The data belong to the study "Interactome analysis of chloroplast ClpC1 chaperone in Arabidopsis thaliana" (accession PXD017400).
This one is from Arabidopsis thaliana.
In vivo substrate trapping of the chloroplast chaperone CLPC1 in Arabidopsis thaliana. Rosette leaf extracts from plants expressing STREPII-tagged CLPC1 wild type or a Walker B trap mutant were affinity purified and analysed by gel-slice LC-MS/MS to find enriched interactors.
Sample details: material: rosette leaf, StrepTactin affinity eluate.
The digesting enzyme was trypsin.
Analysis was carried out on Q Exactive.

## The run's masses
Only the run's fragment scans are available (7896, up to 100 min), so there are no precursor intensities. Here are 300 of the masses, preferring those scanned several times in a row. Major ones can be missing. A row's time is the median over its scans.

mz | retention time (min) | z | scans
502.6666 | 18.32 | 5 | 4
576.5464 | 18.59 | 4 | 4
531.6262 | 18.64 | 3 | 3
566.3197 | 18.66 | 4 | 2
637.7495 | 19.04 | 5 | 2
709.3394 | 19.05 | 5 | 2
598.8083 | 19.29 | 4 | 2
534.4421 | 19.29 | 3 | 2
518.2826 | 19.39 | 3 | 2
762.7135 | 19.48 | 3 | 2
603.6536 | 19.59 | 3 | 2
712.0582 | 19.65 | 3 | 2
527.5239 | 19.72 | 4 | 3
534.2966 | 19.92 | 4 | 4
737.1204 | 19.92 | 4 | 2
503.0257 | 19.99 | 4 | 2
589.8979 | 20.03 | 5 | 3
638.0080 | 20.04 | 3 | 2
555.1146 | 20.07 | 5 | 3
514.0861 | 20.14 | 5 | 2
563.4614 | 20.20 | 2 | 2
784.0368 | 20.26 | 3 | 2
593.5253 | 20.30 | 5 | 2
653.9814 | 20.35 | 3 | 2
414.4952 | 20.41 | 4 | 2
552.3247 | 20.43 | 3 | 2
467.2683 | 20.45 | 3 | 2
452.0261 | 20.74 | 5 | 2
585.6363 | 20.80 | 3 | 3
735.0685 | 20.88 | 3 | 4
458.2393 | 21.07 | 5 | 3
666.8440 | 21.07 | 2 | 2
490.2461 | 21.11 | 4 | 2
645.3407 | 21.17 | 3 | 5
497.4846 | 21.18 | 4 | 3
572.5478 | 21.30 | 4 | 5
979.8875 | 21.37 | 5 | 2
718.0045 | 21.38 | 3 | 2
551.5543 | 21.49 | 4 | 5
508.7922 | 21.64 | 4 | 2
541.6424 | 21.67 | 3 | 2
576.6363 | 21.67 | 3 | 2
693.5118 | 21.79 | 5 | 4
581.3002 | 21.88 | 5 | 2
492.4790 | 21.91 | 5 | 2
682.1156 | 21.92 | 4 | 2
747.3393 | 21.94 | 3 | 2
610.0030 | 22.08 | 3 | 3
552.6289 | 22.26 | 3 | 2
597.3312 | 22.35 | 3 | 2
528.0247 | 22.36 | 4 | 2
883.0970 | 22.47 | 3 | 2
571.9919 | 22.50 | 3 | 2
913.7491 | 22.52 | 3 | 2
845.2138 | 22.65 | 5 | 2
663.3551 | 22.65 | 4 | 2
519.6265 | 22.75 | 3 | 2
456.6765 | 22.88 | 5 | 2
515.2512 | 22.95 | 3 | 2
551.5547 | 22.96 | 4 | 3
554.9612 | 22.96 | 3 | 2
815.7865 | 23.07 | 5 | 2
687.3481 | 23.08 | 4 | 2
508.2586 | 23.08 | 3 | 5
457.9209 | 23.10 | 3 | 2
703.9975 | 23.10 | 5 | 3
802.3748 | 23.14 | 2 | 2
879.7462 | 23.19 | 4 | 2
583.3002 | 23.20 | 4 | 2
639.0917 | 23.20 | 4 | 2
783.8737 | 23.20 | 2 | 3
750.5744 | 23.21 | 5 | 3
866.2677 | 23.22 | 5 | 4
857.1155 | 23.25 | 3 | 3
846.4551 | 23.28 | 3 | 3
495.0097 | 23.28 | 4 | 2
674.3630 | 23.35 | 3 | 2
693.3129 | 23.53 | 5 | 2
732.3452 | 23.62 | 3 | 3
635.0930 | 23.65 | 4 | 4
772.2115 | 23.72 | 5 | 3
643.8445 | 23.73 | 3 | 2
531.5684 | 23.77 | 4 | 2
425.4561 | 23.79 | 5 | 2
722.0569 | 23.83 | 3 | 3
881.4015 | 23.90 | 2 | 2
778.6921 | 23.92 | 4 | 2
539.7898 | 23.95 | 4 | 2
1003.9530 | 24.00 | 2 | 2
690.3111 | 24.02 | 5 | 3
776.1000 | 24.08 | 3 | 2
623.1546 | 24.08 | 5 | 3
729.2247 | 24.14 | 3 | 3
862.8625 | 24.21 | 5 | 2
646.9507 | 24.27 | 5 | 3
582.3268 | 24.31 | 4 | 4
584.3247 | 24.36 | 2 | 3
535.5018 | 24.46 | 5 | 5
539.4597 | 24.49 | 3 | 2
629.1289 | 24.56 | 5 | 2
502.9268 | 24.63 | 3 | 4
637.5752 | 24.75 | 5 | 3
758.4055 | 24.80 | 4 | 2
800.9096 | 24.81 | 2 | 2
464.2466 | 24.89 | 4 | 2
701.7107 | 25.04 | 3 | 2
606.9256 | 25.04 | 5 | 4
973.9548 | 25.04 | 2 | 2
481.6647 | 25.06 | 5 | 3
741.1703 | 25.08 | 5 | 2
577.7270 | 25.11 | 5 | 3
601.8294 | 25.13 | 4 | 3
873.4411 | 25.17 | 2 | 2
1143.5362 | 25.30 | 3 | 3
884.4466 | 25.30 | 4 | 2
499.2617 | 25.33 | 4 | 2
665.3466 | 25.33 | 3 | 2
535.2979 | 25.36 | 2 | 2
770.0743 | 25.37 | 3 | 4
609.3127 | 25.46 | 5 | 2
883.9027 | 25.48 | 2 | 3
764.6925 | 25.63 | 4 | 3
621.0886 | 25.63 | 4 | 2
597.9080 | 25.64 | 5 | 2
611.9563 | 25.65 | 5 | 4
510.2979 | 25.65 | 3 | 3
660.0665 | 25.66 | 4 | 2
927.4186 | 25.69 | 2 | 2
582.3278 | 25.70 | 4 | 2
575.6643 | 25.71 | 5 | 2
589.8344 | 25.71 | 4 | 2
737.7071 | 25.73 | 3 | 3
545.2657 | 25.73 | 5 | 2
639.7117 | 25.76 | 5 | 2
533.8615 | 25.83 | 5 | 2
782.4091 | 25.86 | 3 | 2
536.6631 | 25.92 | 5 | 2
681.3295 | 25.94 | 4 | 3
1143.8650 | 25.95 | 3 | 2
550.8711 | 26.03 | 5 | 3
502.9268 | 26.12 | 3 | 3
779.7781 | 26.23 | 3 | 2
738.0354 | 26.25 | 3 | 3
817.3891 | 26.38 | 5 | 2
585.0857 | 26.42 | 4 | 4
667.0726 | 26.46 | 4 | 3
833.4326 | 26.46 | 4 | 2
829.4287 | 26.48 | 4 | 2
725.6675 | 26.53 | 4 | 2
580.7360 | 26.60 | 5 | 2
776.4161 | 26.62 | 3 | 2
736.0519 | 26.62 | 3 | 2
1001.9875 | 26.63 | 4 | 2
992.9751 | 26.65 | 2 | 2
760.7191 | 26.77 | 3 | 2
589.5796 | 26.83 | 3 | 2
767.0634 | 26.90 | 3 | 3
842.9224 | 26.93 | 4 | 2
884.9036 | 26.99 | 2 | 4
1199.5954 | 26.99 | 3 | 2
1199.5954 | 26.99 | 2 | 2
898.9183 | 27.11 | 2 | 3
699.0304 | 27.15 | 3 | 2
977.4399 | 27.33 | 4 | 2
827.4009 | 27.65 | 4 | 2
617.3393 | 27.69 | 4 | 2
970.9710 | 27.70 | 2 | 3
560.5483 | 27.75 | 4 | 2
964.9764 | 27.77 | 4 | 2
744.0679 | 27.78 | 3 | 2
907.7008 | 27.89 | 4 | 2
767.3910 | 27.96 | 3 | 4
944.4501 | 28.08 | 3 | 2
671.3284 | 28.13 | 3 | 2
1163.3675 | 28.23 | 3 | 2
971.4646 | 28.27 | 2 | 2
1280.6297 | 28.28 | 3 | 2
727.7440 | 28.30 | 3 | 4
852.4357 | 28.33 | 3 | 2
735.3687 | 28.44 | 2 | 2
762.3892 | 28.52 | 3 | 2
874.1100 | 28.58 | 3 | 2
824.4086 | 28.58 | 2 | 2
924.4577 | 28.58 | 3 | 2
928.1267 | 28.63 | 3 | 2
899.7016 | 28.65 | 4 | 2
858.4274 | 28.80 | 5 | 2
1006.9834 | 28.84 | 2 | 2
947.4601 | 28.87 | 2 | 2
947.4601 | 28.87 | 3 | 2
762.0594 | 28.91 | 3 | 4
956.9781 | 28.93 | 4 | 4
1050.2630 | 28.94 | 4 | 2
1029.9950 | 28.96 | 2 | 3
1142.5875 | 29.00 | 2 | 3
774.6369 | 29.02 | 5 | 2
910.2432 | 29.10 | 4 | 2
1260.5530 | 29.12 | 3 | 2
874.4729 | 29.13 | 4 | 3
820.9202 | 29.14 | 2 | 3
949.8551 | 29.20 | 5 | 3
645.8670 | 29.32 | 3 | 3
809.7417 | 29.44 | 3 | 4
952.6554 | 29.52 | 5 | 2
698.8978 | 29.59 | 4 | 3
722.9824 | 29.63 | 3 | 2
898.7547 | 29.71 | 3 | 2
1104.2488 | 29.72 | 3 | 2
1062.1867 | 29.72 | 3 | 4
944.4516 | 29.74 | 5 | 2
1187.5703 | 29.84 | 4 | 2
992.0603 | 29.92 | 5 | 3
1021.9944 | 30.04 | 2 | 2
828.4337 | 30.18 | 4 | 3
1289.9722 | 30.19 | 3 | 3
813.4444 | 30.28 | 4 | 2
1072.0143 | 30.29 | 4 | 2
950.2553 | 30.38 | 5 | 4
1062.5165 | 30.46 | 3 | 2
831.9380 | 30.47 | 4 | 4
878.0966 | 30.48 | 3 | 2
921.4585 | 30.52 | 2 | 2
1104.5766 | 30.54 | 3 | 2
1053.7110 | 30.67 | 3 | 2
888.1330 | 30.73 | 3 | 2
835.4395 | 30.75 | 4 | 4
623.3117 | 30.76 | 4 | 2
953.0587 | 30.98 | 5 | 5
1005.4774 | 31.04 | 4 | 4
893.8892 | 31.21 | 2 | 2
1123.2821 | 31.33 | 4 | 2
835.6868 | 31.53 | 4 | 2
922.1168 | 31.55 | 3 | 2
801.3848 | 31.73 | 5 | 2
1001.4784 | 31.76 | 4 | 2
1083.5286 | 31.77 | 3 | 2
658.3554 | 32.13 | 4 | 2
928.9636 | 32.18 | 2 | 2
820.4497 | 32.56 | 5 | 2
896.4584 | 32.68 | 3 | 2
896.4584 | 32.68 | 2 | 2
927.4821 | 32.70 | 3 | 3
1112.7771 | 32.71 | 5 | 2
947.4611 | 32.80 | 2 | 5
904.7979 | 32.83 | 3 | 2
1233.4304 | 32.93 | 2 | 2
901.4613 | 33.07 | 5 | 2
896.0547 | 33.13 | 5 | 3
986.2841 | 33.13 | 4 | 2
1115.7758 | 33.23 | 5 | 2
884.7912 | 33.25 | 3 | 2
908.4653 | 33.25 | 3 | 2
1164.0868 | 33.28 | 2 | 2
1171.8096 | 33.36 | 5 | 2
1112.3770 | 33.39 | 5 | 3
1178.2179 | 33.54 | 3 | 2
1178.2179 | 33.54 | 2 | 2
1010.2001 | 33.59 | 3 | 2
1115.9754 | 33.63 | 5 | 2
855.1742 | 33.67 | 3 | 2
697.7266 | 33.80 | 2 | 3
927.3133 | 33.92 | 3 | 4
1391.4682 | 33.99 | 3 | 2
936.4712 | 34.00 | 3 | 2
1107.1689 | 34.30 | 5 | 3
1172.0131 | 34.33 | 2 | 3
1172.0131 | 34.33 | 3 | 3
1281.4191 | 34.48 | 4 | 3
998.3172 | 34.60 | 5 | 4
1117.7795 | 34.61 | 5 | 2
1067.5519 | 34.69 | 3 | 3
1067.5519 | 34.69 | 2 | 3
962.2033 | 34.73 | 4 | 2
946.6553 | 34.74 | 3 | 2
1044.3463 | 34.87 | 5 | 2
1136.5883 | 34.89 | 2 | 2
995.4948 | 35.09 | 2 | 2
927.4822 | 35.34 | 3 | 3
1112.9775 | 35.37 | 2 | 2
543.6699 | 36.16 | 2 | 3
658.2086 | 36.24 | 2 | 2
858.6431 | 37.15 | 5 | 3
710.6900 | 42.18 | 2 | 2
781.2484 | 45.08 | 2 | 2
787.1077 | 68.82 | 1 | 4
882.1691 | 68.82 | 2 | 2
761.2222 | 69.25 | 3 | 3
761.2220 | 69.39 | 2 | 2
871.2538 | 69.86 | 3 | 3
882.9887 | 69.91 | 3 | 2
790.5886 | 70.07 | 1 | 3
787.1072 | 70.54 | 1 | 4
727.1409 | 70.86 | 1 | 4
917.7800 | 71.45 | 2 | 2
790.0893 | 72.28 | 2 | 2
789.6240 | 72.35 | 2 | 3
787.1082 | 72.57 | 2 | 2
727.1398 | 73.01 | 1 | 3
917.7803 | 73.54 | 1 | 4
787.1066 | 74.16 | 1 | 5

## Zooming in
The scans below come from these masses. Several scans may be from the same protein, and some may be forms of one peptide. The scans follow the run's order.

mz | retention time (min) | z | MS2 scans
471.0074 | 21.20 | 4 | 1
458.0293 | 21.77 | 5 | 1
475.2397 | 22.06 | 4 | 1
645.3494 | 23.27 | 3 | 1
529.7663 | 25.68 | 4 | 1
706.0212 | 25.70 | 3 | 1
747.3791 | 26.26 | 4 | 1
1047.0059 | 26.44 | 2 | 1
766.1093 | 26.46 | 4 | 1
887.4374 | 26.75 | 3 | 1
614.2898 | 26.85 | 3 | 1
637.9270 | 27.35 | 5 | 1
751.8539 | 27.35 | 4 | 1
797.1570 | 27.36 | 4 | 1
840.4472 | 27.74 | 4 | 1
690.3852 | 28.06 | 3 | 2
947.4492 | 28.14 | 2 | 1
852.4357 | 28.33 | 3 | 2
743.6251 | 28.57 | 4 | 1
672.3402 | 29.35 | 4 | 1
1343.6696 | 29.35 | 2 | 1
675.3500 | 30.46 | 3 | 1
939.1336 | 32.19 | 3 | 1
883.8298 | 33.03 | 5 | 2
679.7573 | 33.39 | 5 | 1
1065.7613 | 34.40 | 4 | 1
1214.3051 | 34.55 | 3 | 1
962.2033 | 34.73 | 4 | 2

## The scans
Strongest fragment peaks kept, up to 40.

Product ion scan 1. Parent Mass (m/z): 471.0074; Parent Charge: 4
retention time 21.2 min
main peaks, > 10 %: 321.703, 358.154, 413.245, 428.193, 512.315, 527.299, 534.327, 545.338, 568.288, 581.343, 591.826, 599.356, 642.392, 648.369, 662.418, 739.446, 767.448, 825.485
Identified fragments: y10^2 at 591.826; y9^2 at 527.299; y6 at 662.418; y5 at 534.327; y7 at 825.485; y7^2 at 413.245; y11^2 at 648.369; b5-H2O at 568.288
Top hit: KLPC[+57.0215]SLEDLYKGTTKK
Confidence: good
Not ruled out: n/a
Protein: At2g20550 (At2g20550, Q9SIL4)

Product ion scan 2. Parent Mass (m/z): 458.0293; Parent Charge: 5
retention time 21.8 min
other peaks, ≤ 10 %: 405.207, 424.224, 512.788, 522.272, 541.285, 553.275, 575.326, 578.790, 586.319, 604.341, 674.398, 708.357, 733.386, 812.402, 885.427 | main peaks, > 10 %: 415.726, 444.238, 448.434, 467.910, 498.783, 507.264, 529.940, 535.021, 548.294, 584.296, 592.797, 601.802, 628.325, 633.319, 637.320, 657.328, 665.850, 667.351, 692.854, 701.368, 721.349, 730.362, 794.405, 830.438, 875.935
Identified fragments: y13^2 at 794.405; y12^3 at 467.910; y11^3 at 444.238; y11^2 at 665.850; y12^2 at 701.368; y13^3 at 529.940; y15^3 at 633.319; y14^3 at 584.296; y14^2 at 875.935; y11-NH3^2 at 657.328; y12-NH3^2 at 692.854; y7^2 at 424.224
Top hit: MEKFYWAPTREDRIGVC[+57.0215]K
Confidence: good
Not ruled out: n/a
Protein: Ribulose bisphosphate carboxylase/oxygenase activase, chloroplastic (RCA, P10896)

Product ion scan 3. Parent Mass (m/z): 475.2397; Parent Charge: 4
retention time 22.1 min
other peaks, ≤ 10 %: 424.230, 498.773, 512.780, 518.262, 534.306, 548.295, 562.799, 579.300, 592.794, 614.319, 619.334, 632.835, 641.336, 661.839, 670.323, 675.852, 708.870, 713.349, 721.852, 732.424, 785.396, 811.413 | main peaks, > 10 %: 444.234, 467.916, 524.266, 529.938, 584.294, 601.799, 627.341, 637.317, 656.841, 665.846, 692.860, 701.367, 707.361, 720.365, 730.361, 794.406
Relative to scan 2, this peptide measures about 388.18 Da lighter. Recurring here: that scan's y7^2, y11^2, y11^3, y12^2, y12^3, y13^2, y13^3 and y14^3.
Identified fragments: y11^2 at 665.846; y12^2 at 701.367; y13^3 at 529.938; y13^2 at 794.406; y11-H2O^2 at 656.841; y12^3 at 467.916; y12-NH3^2 at 692.860; y14^3 at 584.294; y11^3 at 444.234; y7^2 at 424.230; y13-H2O^2 at 785.396; y6 at 732.424
Top hit: FYWAPTREDRIGVC[+57.0215]K
Confidence: good
Not ruled out: n/a
Protein: Ribulose bisphosphate carboxylase/oxygenase activase, chloroplastic (RCA, P10896)

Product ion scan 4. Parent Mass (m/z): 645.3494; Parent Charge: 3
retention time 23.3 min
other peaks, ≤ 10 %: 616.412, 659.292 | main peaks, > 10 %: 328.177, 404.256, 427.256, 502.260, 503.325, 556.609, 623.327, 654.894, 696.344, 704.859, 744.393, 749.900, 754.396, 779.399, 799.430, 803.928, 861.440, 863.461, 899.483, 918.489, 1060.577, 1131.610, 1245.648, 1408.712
Identified fragments: y11 at 1245.648; y15^2 at 861.440; y12^2 at 704.859; y9 at 1060.577; y12 at 1408.712; y13^2 at 754.396; y12-NH3^2 at 696.344; y11^2 at 623.327; y10 at 1131.610; y14^2 at 803.928; y3 at 404.256; b4 at 427.256; y4 at 503.325; y5 at 616.412
Top hit: VLDVVYNASNNELVRTK
Confidence: firm
Not ruled out: n/a
Protein: Small ribosomal subunit protein eS8z (RPS8A, Q93VG5)

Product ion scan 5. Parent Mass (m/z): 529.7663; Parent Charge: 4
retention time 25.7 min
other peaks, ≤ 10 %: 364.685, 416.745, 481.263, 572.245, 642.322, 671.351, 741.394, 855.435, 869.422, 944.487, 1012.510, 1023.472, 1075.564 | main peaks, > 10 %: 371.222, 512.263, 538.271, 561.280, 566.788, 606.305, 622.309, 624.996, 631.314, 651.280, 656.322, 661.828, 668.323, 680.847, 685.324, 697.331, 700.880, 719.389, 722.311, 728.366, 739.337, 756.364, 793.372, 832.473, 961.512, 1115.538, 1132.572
Identified fragments: y11^2 at 631.314; y10^2 at 566.788; b7 at 756.364; y11-H2O^2 at 622.309; y12^2 at 680.847; y17^3 at 624.996; y6 at 719.389; y7 at 832.473; y10 at 1132.572; b7-NH3 at 739.337; a7 at 728.366; b6 at 685.324; y5 at 606.305; y8 at 961.512; y10-NH3 at 1115.538; y9 at 1075.564; b5 at 572.245; b10-H2O at 1023.472; y8^2 at 481.263; b8 at 855.435; y7^2 at 416.745; y8-NH3 at 944.487
Top hit: NEGRDLAVEGNEIIREACK
Confidence: firm
Not ruled out: n/a
Protein: Ribulose bisphosphate carboxylase large chain (rbcL, O03042)

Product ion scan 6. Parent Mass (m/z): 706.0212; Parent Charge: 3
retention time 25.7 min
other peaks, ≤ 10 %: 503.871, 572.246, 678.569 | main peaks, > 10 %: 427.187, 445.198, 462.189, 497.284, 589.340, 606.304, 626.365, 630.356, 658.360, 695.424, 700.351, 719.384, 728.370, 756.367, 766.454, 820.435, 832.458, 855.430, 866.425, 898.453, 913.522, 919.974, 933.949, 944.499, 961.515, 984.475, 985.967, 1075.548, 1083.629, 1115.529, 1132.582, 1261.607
The same neutral mass as scan 5, at another charge and at about the same time. Shared peaks include that scan's b7, b8, y5, y6, y7, y8, y9 and y10.
Identified fragments: b7 at 756.367; precursor-NH3^3 at 700.351; b8 at 855.430; b9 at 984.475; y8-NH3 at 944.499; y11 at 1261.607; y10 at 1132.582; y8 at 961.515; y6 at 719.384; y9 at 1075.548; b16^2 at 898.453; y7 at 832.458; y5 at 606.304; a7 at 728.370; b5 at 572.246
Top hit: NEGRDLAVEGNEIIREACK
Confidence: firm
Not ruled out: n/a
Protein: Ribulose bisphosphate carboxylase large chain (rbcL, O03042)

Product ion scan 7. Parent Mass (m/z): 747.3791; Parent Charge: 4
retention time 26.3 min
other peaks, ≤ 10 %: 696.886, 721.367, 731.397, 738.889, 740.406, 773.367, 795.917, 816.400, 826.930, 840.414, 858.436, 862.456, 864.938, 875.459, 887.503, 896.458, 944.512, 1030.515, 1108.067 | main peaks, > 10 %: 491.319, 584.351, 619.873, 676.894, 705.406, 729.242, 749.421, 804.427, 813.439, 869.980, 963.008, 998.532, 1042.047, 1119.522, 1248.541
Identified fragments: y15^2 at 813.439; y13^2 at 705.406; b12 at 1248.541; y16^2 at 869.980; y18^2 at 963.008; y10^2 at 584.351; y20^2 at 1042.047; y19^2 at 998.532; y15-H2O^2 at 804.427; y8^2 at 491.319; y12^2 at 676.894; y11^2 at 619.873; y14-NH3^2 at 740.406; y13-NH3^2 at 696.886; b7 at 773.367; b8-CH4SO at 840.414
Top hit: MGINPIM[+15.9949]MSAGELESGNAGEPAKLIRQR
Confidence: tentative
Not ruled out: M[+15.9949]GINPIMMSAGELESGNAGEPAKLIRQR - speculative; MGINPIMM[+15.9949]SAGELESGNAGEPAKLIRQR - speculative
Protein: Ribulose bisphosphate carboxylase/oxygenase activase, chloroplastic (RCA, P10896)

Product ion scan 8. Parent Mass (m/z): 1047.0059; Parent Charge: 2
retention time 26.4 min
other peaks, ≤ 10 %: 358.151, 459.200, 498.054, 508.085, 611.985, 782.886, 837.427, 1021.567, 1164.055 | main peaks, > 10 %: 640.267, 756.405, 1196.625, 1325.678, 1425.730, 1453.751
Identified fragments: b13 at 1453.751; b12 at 1325.678; b11 at 1196.625; y5 at 640.267; b7 at 756.405
Top hit: LVNSREGPPVFEQPEMTY
Confidence: tentative
Not ruled out: n/a
Protein: Ribulose bisphosphate carboxylase/oxygenase activase, chloroplastic (RCA, P10896), if the peptide is right

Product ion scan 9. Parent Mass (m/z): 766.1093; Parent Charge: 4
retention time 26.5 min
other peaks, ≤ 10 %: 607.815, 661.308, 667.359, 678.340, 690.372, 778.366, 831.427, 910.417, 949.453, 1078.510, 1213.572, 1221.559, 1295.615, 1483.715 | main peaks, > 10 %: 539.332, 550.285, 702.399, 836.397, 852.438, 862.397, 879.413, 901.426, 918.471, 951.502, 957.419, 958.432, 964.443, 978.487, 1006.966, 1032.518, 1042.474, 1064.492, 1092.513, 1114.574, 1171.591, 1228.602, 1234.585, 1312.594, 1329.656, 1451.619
Identified fragments: y24^3 at 964.443; y4 at 550.285; y7 at 879.413; b18^2 at 1042.474; y12 at 1451.619; b11 at 1234.585; y9 at 1092.513; y8 at 978.487; y7-NH3 at 862.397; y5-NH3 at 661.308; b8 at 949.453; y5 at 678.340; y10 at 1221.559
Top hit: AVYEC[+57.0215]LRGGLDFTKDDENVNSQPFMR
Confidence: good
Not ruled out: n/a
Protein: Ribulose bisphosphate carboxylase large chain (rbcL, O03042)

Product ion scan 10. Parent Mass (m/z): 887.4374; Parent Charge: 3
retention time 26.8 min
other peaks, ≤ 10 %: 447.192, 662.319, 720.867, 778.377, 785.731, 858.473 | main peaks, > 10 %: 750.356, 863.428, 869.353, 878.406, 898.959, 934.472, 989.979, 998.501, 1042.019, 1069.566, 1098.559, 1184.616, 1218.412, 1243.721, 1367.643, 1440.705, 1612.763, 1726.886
Identified fragments: y21^2 at 1042.019; y22^2 at 1098.559; y18^2 at 898.959; y17^2 at 863.428; y19^2 at 934.472; y14 at 1440.705; y16 at 1612.763; y20^2 at 998.501; y20-NH3^2 at 989.979; y11 at 1184.616; y10 at 1069.566; y14^2 at 720.867; y15^2 at 778.377; b4-H2O at 447.192
Top hit: AETYLSQAALGDANADAIGRGTFYGK
Confidence: good
Not ruled out: n/a
Protein: Ribulose bisphosphate carboxylase/oxygenase activase, chloroplastic (RCA, P10896)

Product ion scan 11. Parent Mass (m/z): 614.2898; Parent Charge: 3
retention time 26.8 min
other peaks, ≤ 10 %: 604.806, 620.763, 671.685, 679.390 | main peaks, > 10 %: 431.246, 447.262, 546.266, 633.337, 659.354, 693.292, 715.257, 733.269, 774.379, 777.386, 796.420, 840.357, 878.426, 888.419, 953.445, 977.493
Identified fragments: y6 at 546.266; y9 at 888.419; b6 at 840.357; y7 at 659.354; y8 at 774.379; b5 at 693.292; b7 at 953.445
Top hit: KMC[+57.0215]C[+57.0215]LFINDLDAGAGR
Confidence: good
Not ruled out: n/a
Protein: Ribulose bisphosphate carboxylase/oxygenase activase, chloroplastic (RCA, P10896)

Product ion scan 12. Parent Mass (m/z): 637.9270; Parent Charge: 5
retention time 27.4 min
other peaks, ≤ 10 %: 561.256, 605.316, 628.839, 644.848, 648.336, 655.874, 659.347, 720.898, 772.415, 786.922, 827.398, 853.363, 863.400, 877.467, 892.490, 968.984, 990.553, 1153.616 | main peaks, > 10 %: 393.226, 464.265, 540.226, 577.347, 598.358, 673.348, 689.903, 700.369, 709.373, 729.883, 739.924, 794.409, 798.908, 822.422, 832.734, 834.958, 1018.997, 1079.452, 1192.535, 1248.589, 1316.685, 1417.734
Identified fragments: y4 at 464.265; b21^3 at 832.734; b21^2 at 1248.589; y5 at 577.347; b12 at 1417.734; y3 at 393.226; b12^2 at 709.373; b12-H2O^2 at 700.369; b11 at 1316.685; b17^2 at 1018.997; b14^2 at 822.422; b6 at 648.336; b10 at 1153.616; b9 at 990.553
Top hit: AGVKEYKLTYYTPEYETKDTDILAAFR
Confidence: good
Not ruled out: n/a
Protein: Ribulose bisphosphate carboxylase large chain (rbcL, O03042)

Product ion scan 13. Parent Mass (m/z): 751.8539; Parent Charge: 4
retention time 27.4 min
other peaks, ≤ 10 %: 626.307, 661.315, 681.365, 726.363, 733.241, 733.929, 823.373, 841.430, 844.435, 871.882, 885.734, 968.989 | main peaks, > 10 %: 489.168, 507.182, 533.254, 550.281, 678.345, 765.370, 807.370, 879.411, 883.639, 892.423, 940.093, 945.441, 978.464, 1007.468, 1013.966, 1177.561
Relative to scan 9, the neutral mass is about 57.02 Da lighter. Shared peaks include that scan's y4, y5 and y7. Shifted by that mass, divided by the ion's charge: that scan's b8 to 892.423, b11 to 1177.561, b18^2 to 1013.966, y24^3 to 945.441.
Identified fragments: y4 at 550.281; y24^3 at 945.441; y7 at 879.411; y6 at 765.370; b18^2 at 1013.966; b11 at 1177.561; y4-NH3 at 533.254; y8 at 978.464; y5 at 678.345; b8 at 892.423; y5-NH3 at 661.315
Top hit: AVYECLRGGLDFTKDDENVNSQPFMR
Confidence: good
Not ruled out: n/a
Protein: Ribulose bisphosphate carboxylase large chain (rbcL, O03042)

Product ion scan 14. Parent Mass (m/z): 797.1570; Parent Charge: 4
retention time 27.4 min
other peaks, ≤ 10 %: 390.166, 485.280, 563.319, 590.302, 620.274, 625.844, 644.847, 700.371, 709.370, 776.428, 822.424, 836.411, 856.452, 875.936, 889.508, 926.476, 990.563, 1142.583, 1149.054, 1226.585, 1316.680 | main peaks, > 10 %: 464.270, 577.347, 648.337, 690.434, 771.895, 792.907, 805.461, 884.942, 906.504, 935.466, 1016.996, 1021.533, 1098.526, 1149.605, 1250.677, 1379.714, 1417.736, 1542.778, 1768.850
Same neutral mass as scan 12, in a different charge state and at about the same time. Shared peaks include that scan's b6, b9, b11, b12, b12^2, b14^2, y4 and y5.
Identified fragments: y15^2 at 884.942; y9 at 1021.533; y16^2 at 935.466; y11 at 1250.677; y17^2 at 1016.996; y15 at 1768.850; y8 at 906.504; b12 at 1417.736; y18^2 at 1098.526; y13^2 at 771.895; y12 at 1379.714; y6 at 690.434; y13 at 1542.778; y5 at 577.347; b6 at 648.337; y4 at 464.270; precursor-NH3^4 at 792.907; y7 at 805.461; b7 at 776.428; y14^2 at 836.411; y15^3 at 590.302; y11^2 at 625.844; b5 at 485.280; y16-H2O^2 at 926.476; b12^2 at 709.370; b11 at 1316.680; y15-H2O^2 at 875.936; y19^2 at 1149.054; b14^2 at 822.424; b12-H2O^2 at 700.371; b9 at 990.563; b8 at 889.508; internal PEY at 390.166
Top hit: AGVKEYKLTYYTPEYETKDTDILAAFR
Confidence: firm
Not ruled out: n/a
Protein: Ribulose bisphosphate carboxylase large chain (rbcL, O03042)

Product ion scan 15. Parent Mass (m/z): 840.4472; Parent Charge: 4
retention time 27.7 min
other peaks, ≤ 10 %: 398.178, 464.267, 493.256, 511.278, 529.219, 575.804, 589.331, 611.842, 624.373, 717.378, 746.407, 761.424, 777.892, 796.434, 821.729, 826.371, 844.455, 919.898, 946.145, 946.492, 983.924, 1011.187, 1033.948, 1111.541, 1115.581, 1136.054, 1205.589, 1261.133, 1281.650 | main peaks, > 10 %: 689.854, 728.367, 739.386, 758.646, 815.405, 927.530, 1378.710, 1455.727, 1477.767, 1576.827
Identified fragments: y13 at 1455.727; y13^2 at 728.367; y8 at 927.530; y27^4 at 758.646; y6 at 717.378; y10 at 1115.581; y14^2 at 777.892; y27^3 at 1011.187; y22^2 at 1261.133; y8^2 at 464.267; y5 at 589.331; y20^2 at 1136.054; internal PVNTVI at 624.373; b15-H2O^2 at 844.455
Top hit: LTIPVNTVIHPEYVEVVPNEGMPLQKDQAK
Confidence: good
Not ruled out: n/a
Protein: At2g20550 (At2g20550, Q9SIL4)

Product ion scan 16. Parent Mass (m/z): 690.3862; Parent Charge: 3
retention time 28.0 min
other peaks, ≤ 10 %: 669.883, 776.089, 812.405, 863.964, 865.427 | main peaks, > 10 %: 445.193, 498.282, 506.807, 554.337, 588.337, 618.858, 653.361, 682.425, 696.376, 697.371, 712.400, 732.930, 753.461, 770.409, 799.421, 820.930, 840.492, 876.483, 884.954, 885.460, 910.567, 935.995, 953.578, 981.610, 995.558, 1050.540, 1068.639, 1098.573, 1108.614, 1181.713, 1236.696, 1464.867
Identified fragments: y10 at 1068.639; internal PKNTLK at 682.425; y13^2 at 732.930; y13 at 1464.867; y11 at 1181.713; y8 at 910.567; y16^2 at 876.483; y9 at 981.610
Top hit: FAVADTPWISAPKNTLKPL
Confidence: good
Not ruled out: n/a
Protein: DNA-3-methyladenine glycosylase (MAG, Q39147)

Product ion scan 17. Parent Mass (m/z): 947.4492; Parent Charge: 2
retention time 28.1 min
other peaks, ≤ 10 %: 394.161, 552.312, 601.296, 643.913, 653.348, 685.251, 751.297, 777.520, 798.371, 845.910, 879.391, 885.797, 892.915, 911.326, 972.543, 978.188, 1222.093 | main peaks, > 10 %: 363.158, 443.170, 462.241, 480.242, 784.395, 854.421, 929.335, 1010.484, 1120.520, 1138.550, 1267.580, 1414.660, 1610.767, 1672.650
Identified fragments: y11 at 1414.660; y13 at 1610.767; y14^2 at 854.421; y8 at 1010.484; y10 at 1267.580; y9-H2O at 1120.520; b5-H2O at 462.241; y9 at 1138.550; b5 at 480.242; y6 at 784.395; y14-NH3^2 at 845.910; internal PEMTYE at 751.297; y5 at 653.348; internal PVFEQ at 601.296; internal TYE at 394.161; y4 at 552.312
Top hit: EGPPVFEQPEMTYEKL
Confidence: firm
Not ruled out: n/a
Protein: Ribulose bisphosphate carboxylase/oxygenase activase, chloroplastic (RCA, P10896)

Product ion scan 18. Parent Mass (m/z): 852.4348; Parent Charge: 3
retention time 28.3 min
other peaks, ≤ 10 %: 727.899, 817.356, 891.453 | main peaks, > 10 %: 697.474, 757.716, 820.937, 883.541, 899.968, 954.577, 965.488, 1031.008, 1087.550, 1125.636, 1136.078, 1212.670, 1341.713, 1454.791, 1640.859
Identified fragments: y22^2 at 1136.078; y20^2 at 1031.008; y12 at 1212.670; y19^2 at 965.488; y18^2 at 899.968; y13 at 1341.713; y16 at 1640.859; y14 at 1454.791; y6 at 697.474; y11 at 1125.636; y16^2 at 820.937; y8 at 883.541; y21^2 at 1087.550; y22^3 at 757.716; y9 at 954.577; y14^2 at 727.899; y18-NH3^2 at 891.453
Top hit: GINPIMMSAGELESGNAGEPAKLIR
Confidence: firm
Not ruled out: n/a
Protein: Ribulose bisphosphate carboxylase/oxygenase activase, chloroplastic (RCA, P10896)

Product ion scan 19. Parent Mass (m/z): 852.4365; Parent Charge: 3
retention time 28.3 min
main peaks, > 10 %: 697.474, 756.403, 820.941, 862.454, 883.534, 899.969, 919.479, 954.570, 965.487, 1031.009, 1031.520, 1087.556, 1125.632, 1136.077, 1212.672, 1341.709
Same precursor as scan 18 and at about the same time. Recurring here: that scan's y12, y13, y16^2, y18^2, y19^2, y20^2, y21^2 and y22^2.
Identified fragments: y22^2 at 1136.077; y20^2 iso1 at 1031.520; y19^2 at 965.487; y12 at 1212.672; y18^2 at 899.969; y20^2 at 1031.009; y6 at 697.474; y8 at 883.534; y13 at 1341.709; y16^2 at 820.941; y21^2 at 1087.556; y11 at 1125.632; y9 at 954.570
Top hit: GINPIMMSAGELESGNAGEPAKLIR
Confidence: firm
Not ruled out: n/a
Protein: Ribulose bisphosphate carboxylase/oxygenase activase, chloroplastic (RCA, P10896)

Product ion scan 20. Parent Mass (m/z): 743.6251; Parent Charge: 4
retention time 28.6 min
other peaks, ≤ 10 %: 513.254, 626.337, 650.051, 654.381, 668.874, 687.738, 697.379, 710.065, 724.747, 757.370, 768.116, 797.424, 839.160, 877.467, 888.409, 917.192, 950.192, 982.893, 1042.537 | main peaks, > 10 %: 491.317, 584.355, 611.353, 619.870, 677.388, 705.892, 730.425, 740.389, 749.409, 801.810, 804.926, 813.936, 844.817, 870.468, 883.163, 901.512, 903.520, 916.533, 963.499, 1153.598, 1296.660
Identified fragments: y11^2 at 619.870; y14^2 at 749.409; y15^2 at 813.936; y13^2 at 705.892; y8^2 at 491.317; y10^2 at 584.355; y15-H2O^2 at 804.926; y12^2 at 677.388; y16^2 at 870.468; y18^2 at 963.499; y11-NH3^2 at 611.353; y20^2 at 1042.537; b7 at 757.370; y12-NH3^2 at 668.874; b8 at 888.409; b5 at 513.254; b6 at 626.337; y13-NH3^2 at 697.379
Top hit: MGINPIMMSAGELESGN[+0.9840]AGEPAKLIRQR
Confidence: good
Not ruled out: n/a
Protein: Ribulose bisphosphate carboxylase/oxygenase activase, chloroplastic (RCA, P10896)

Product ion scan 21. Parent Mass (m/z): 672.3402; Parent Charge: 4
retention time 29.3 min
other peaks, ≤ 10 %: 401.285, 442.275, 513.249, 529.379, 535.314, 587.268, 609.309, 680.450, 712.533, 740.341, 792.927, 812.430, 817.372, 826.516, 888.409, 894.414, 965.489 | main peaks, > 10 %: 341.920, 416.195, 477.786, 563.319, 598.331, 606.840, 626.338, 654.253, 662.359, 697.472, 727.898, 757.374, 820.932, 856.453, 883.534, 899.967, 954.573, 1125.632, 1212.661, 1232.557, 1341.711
Against scan 19, this peptide measures about 131.04 Da heavier. Recurring here: that scan's y8, y9, y11, y12, y13, y16^2, y18^2 and y19^2.
Identified fragments: y6 at 697.472; y8 at 883.534; y12^2 at 606.840; y14^2 at 727.898; y12 at 1212.661; y16^2 at 820.932; y9 at 954.573; y13-H2O^2 at 662.359; y18^2 at 899.967; y13 at 1341.711; y11 at 1125.632; y11^2 at 563.319; b7 at 757.374; y17^2 at 856.453; b4 at 416.195; b12 at 1232.557; b6 at 626.338; y9^2 at 477.786; y12-NH3^2 at 598.331; y3 at 401.285; y8^2 at 442.275; b7-NH3 at 740.341; b5 at 513.249; b6-NH3 at 609.309; b8 at 888.409; y7 at 826.516; y16-NH3^2 at 812.430; y4 at 529.379; y19^2 at 965.489; y6-NH3 at 680.450
Top hit: MGINPIMMSAGELESGNAGEPAKLIR
Confidence: firm
Not ruled out: n/a
Protein: Ribulose bisphosphate carboxylase/oxygenase activase, chloroplastic (RCA, P10896)

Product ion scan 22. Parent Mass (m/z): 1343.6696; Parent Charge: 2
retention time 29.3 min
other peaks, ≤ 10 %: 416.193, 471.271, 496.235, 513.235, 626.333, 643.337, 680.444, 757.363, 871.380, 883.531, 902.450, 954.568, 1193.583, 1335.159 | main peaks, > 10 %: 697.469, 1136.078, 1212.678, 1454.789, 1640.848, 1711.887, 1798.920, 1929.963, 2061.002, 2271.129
The same neutral mass as scan 21, in a different charge state and at about the same time. Recurring here: that scan's b4, b6, b7, y6, y8 and y9.
Identified fragments: y20 at 2061.002; y18 at 1798.920; y16 at 1640.848; y19 at 1929.963; y22^2 at 1136.078; y17 at 1711.887; y22 at 2271.129; y6 at 697.469; y14 at 1454.789; precursor-NH3^2 at 1335.159; y8 at 883.531; b6 at 626.333; y9 at 954.568; b4 at 416.193; b7 at 757.363; y6-NH3 at 680.444; b8-NH3 at 871.380
Top hit: MGINPIMMSAGELESGNAGEPAKLIR
Confidence: good
Not ruled out: n/a
Protein: Ribulose bisphosphate carboxylase/oxygenase activase, chloroplastic (RCA, P10896)

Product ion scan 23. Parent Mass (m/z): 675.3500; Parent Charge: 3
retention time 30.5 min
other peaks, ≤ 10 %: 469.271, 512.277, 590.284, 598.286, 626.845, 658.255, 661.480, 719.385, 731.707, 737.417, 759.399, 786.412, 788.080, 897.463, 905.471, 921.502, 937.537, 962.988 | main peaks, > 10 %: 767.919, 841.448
Identified fragments: y14^2 at 767.919; y15^2 at 841.448; y14-NH3^2 at 759.399; y13^2 at 719.385; y11^2 at 626.845; y8 at 937.537; y17^2 at 962.988; internal PGQSID at 598.286; y8^2 at 469.271; y16^2 at 905.471
Top hit: VDQFPGQSIDFFGALRAR
Confidence: good
Not ruled out: n/a
Protein: Ribulose bisphosphate carboxylase/oxygenase activase, chloroplastic (RCA, P10896)

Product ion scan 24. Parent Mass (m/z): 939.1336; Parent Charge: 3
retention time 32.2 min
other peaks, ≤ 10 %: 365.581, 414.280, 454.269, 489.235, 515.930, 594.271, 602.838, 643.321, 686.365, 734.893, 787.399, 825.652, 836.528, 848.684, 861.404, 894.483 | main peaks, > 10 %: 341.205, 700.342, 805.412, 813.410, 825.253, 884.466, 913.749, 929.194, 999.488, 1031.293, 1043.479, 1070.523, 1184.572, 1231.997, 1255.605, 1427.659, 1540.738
Identified fragments: y14 at 1427.659; y15 at 1540.738; y11 at 1184.572; y9 at 999.488; y6 at 700.342; y8 at 884.466; y12 at 1255.605; y10 at 1070.523; b7 at 805.412; b7-H2O at 787.399; y5 at 643.321
Top hit: VQLAETYLSQAALGDANADAIGRGTFY
Confidence: good
Not ruled out: n/a
Protein: Ribulose bisphosphate carboxylase/oxygenase activase, chloroplastic (RCA, P10896)

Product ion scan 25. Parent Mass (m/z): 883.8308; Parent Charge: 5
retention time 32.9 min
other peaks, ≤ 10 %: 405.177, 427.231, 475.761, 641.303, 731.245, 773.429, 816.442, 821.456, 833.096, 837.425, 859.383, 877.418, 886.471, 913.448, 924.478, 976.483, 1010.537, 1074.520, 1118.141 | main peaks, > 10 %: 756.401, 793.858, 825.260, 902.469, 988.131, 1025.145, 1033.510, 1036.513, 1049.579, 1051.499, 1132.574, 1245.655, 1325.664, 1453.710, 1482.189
Identified fragments: y24^3 at 988.131; y8 at 1033.510; b10 at 1049.579; y9 at 1132.574; b7 at 756.401; y10 at 1245.655; y7 at 902.469; y6 at 773.429; b8^2 at 427.231; b9^2 at 475.761; internal FEQ at 405.177
Top hit: LVNSREGPPVFEQPEMTYEKLMEYGNMLVMEQENVKR
Confidence: good
Not ruled out: n/a
Protein: Ribulose bisphosphate carboxylase/oxygenase activase, chloroplastic (RCA, P10896)

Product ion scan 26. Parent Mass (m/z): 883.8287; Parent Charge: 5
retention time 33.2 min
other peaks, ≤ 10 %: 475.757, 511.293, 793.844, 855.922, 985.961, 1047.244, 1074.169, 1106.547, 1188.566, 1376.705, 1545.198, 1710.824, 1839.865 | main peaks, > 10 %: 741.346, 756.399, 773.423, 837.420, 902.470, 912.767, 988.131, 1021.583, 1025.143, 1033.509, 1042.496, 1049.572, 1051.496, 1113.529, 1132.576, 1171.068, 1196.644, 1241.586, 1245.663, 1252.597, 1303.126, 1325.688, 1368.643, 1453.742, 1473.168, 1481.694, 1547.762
Same precursor as scan 25 and at about the same time. Shared peaks include scan 25's b9^2, b10, y6, y7, y8, y9, y10 and y24^3.
Identified fragments: y24^3 at 988.131; y24^2 at 1481.694; y8 at 1033.509; y9 at 1132.576; b10 at 1049.572; y10 at 1245.663; b12 at 1325.688; b13 at 1453.742; b7 at 756.399; y7 at 902.470; y24-NH3^2 at 1473.168; y13 at 1547.762; y21^2 at 1303.126; a10 at 1021.583; y20^2 at 1252.597; b11 at 1196.644; y22^2 at 1368.643; y17^2 at 1042.496; y6 at 773.423; y19^2 at 1171.068; y22^3 at 912.767; y18^2 at 1106.547; y16^2 at 985.961; y14^2 at 855.922; y14 at 1710.824; y11 at 1376.705; b9^2 at 475.757; y15 at 1839.865
Top hit: LVNSREGPPVFEQPEMTYEKLMEYGNMLVMEQENVKR
Confidence: firm
Not ruled out: n/a
Protein: Ribulose bisphosphate carboxylase/oxygenase activase, chloroplastic (RCA, P10896)

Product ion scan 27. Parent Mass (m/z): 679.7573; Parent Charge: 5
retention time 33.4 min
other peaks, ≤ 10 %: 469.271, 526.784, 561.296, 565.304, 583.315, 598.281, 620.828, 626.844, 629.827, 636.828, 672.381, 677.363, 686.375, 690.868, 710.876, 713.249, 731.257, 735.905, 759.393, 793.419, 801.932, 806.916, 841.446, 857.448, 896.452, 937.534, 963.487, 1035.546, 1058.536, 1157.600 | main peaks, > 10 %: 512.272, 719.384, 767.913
Relative to scan 23, this peptide measures about 1370.72 Da heavier. Recurring here: scan 23's y8, y8^2, y11^2, y13^2, y14^2 and y15^2.
Identified fragments: y14^2 at 767.913; y14^3 at 512.272; y13^2 at 719.384; y11^2 at 626.844; b12^2 at 686.375; b12-H2O^2 at 677.363; b11^2 at 629.827; y14-NH3^2 at 759.393; b11-H2O^2 at 620.828; y15^2 at 841.446; y8^2 at 469.271; b10 at 1157.600; b9 at 1058.536; b14^2 at 793.419; y8 at 937.534; y12^2 at 690.868; b13^2 at 735.905; b15^2 at 857.448; y9^2 at 526.784; y13-NH3^2 at 710.876; y9-NH3 at 1035.546; internal PGQSID at 598.281; y15^3 at 561.296
Top hit: TDKIKDEDIVTLVDQFPGQSIDFFGALRAR
Confidence: good
Not ruled out: n/a
Protein: Ribulose bisphosphate carboxylase/oxygenase activase, chloroplastic (RCA, P10896)

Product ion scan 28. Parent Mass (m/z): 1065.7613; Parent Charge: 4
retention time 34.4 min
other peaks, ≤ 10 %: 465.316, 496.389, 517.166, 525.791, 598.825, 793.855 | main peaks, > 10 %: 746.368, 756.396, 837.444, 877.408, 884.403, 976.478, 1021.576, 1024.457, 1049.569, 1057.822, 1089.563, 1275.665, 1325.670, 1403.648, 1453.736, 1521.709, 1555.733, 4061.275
Identified fragments: b13 at 1453.736; y23^2 at 1403.648; y8 at 976.478; y7 at 877.408; b12 at 1325.670; b10 at 1049.569; y9 at 1089.563; a10 at 1021.576; b7 at 756.396; y6 at 746.368; b11^2 at 598.825
Top hit: LVNSREGPPVFEQPEMTYEKLMEYGNMLVMEQENVK via the M+1 peak
Confidence: good
Not ruled out: n/a
Protein: Ribulose bisphosphate carboxylase/oxygenase activase, chloroplastic (RCA, P10896)

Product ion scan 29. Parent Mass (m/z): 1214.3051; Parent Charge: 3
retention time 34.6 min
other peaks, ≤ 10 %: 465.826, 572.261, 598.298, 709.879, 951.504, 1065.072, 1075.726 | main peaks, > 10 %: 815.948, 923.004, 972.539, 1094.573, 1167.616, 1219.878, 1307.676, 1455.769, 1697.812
Identified fragments: y12 at 1307.676; y15 at 1697.812; b20^2 at 1167.616; b16^2 at 923.004; b17^2 at 972.539; b14^2 at 815.948; b12^2 at 709.879
Top hit: GIFRTDKIKDEDIVTLVDQFPGQSIDFFGALR
Confidence: tentative
Not ruled out: n/a
Protein: Ribulose bisphosphate carboxylase/oxygenase activase, chloroplastic (RCA, P10896), if the peptide is right

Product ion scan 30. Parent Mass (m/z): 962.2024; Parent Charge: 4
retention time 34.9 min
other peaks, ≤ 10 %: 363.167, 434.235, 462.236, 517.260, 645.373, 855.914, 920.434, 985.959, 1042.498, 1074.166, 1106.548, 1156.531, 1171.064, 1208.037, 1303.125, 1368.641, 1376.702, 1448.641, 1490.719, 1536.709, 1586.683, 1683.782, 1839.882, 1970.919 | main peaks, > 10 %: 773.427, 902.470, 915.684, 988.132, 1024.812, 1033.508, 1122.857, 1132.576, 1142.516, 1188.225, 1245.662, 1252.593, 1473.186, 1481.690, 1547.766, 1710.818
Relative to scan 26, the neutral mass is about 569.33 Da lighter. Recurring here: that scan's y17^2, y18^2, y19^2, y20^2, y21^2, y22^2, y24^2 and y24^3.
Identified fragments: y24^2 at 1481.690; y8 at 1033.508; y9 at 1132.576; y30^4 at 915.684; y24^3 at 988.132; y10 at 1245.662; y27^3 at 1122.857; y29^3 at 1188.225; y14 at 1710.818; y13 at 1547.766; y7 at 902.470; y24-NH3^2 at 1473.186; y20^2 at 1252.593; y6 at 773.427; y17^2 at 1042.498; y21^2 at 1303.125; y16^2 at 985.959; y16 at 1970.919; y18^2 at 1106.548; y22^2 at 1368.641; y27^2 at 1683.782; y25-H2O^2 at 1536.709; y11 at 1376.702; y15 at 1839.882; y19^2 at 1171.064; b5-H2O at 462.236; b4-H2O at 363.167; y14^2 at 855.914; y5 at 645.373; y15^2 at 920.434; y8^2 at 517.260
Top hit: EGPPVFEQPEMTYEKLMEYGNMLVMEQENVKR
Confidence: firm
Not ruled out: n/a
Protein: Ribulose bisphosphate carboxylase/oxygenase activase, chloroplastic (RCA, P10896)

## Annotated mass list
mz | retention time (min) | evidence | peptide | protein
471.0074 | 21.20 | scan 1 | KLPC[+57.0215]SLEDLYKGTTKK | At2g20550 (Q9SIL4)
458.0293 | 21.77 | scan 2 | MEKFYWAPTREDRIGVC[+57.0215]K | RCA
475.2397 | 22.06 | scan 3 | FYWAPTREDRIGVC[+57.0215]K | RCA
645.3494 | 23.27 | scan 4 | VLDVVYNASNNELVRTK | RPS8A
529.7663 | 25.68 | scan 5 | NEGRDLAVEGNEIIREACK | rbcL
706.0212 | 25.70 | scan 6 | NEGRDLAVEGNEIIREACK | rbcL
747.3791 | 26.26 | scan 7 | MGINPIM[+15.9949]MSAGELESGNAGEPAKLIRQR (site uncertain) | RCA
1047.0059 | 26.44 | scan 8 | LVNSREGPPVFEQPEMTY (uncertain) | RCA, if the peptide is right
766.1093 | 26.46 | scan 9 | AVYEC[+57.0215]LRGGLDFTKDDENVNSQPFMR | rbcL
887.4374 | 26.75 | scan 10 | AETYLSQAALGDANADAIGRGTFYGK | RCA
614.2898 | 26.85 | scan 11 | KMC[+57.0215]C[+57.0215]LFINDLDAGAGR | RCA
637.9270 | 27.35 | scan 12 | AGVKEYKLTYYTPEYETKDTDILAAFR | rbcL
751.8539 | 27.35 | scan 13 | AVYECLRGGLDFTKDDENVNSQPFMR | rbcL
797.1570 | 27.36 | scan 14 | AGVKEYKLTYYTPEYETKDTDILAAFR | rbcL
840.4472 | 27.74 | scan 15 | LTIPVNTVIHPEYVEVVPNEGMPLQKDQAK | At2g20550 (Q9SIL4)
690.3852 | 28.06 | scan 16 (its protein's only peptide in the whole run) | FAVADTPWISAPKNTLKPL | MAG (rests on one peptide)
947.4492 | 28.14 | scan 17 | EGPPVFEQPEMTYEKL | RCA
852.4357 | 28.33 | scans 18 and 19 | GINPIMMSAGELESGNAGEPAKLIR | RCA
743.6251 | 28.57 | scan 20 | MGINPIMMSAGELESGN[+0.9840]AGEPAKLIRQR | RCA
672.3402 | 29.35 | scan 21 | MGINPIMMSAGELESGNAGEPAKLIR | RCA
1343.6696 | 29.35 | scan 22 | MGINPIMMSAGELESGNAGEPAKLIR | RCA
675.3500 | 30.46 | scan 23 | VDQFPGQSIDFFGALRAR | RCA
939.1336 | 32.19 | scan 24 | VQLAETYLSQAALGDANADAIGRGTFY | RCA
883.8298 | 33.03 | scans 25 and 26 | LVNSREGPPVFEQPEMTYEKLMEYGNMLVMEQENVKR | RCA
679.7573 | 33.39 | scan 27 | TDKIKDEDIVTLVDQFPGQSIDFFGALRAR | RCA
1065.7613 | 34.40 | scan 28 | LVNSREGPPVFEQPEMTYEKLMEYGNMLVMEQENVK via the M+1 peak | RCA
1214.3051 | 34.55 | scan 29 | GIFRTDKIKDEDIVTLVDQFPGQSIDFFGALR (uncertain) | RCA, if the peptide is right
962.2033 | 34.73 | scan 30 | EGPPVFEQPEMTYEKLMEYGNMLVMEQENVKR | RCA

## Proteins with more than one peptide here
- Scans 1 and 15: 2 peptides of At2g20550 (At2g20550, Q9SIL4). These scans cover residues 113-128 and 226-255 of its 284 residues.
- Scans 2, 3, 7, 10, 11, 17, 18, 19, 20, 21, 22, 23, 24, 25, 26, 27, 28 and 30: 14 peptides of Ribulose bisphosphate carboxylase/oxygenase activase, chloroplastic (RCA, P10896). These scans cover residues 182-209, 221-236, 300-317, 322-351 and 373-438 of its 474 residues. Scans 8 and 29 may belong here too.
- Scans 5, 6, 9, 12, 13 and 14: 3 peptides of Ribulose bisphosphate carboxylase large chain (rbcL, O03042). These scans cover residues 15-41, 188-213 and 432-450 of its 479 residues.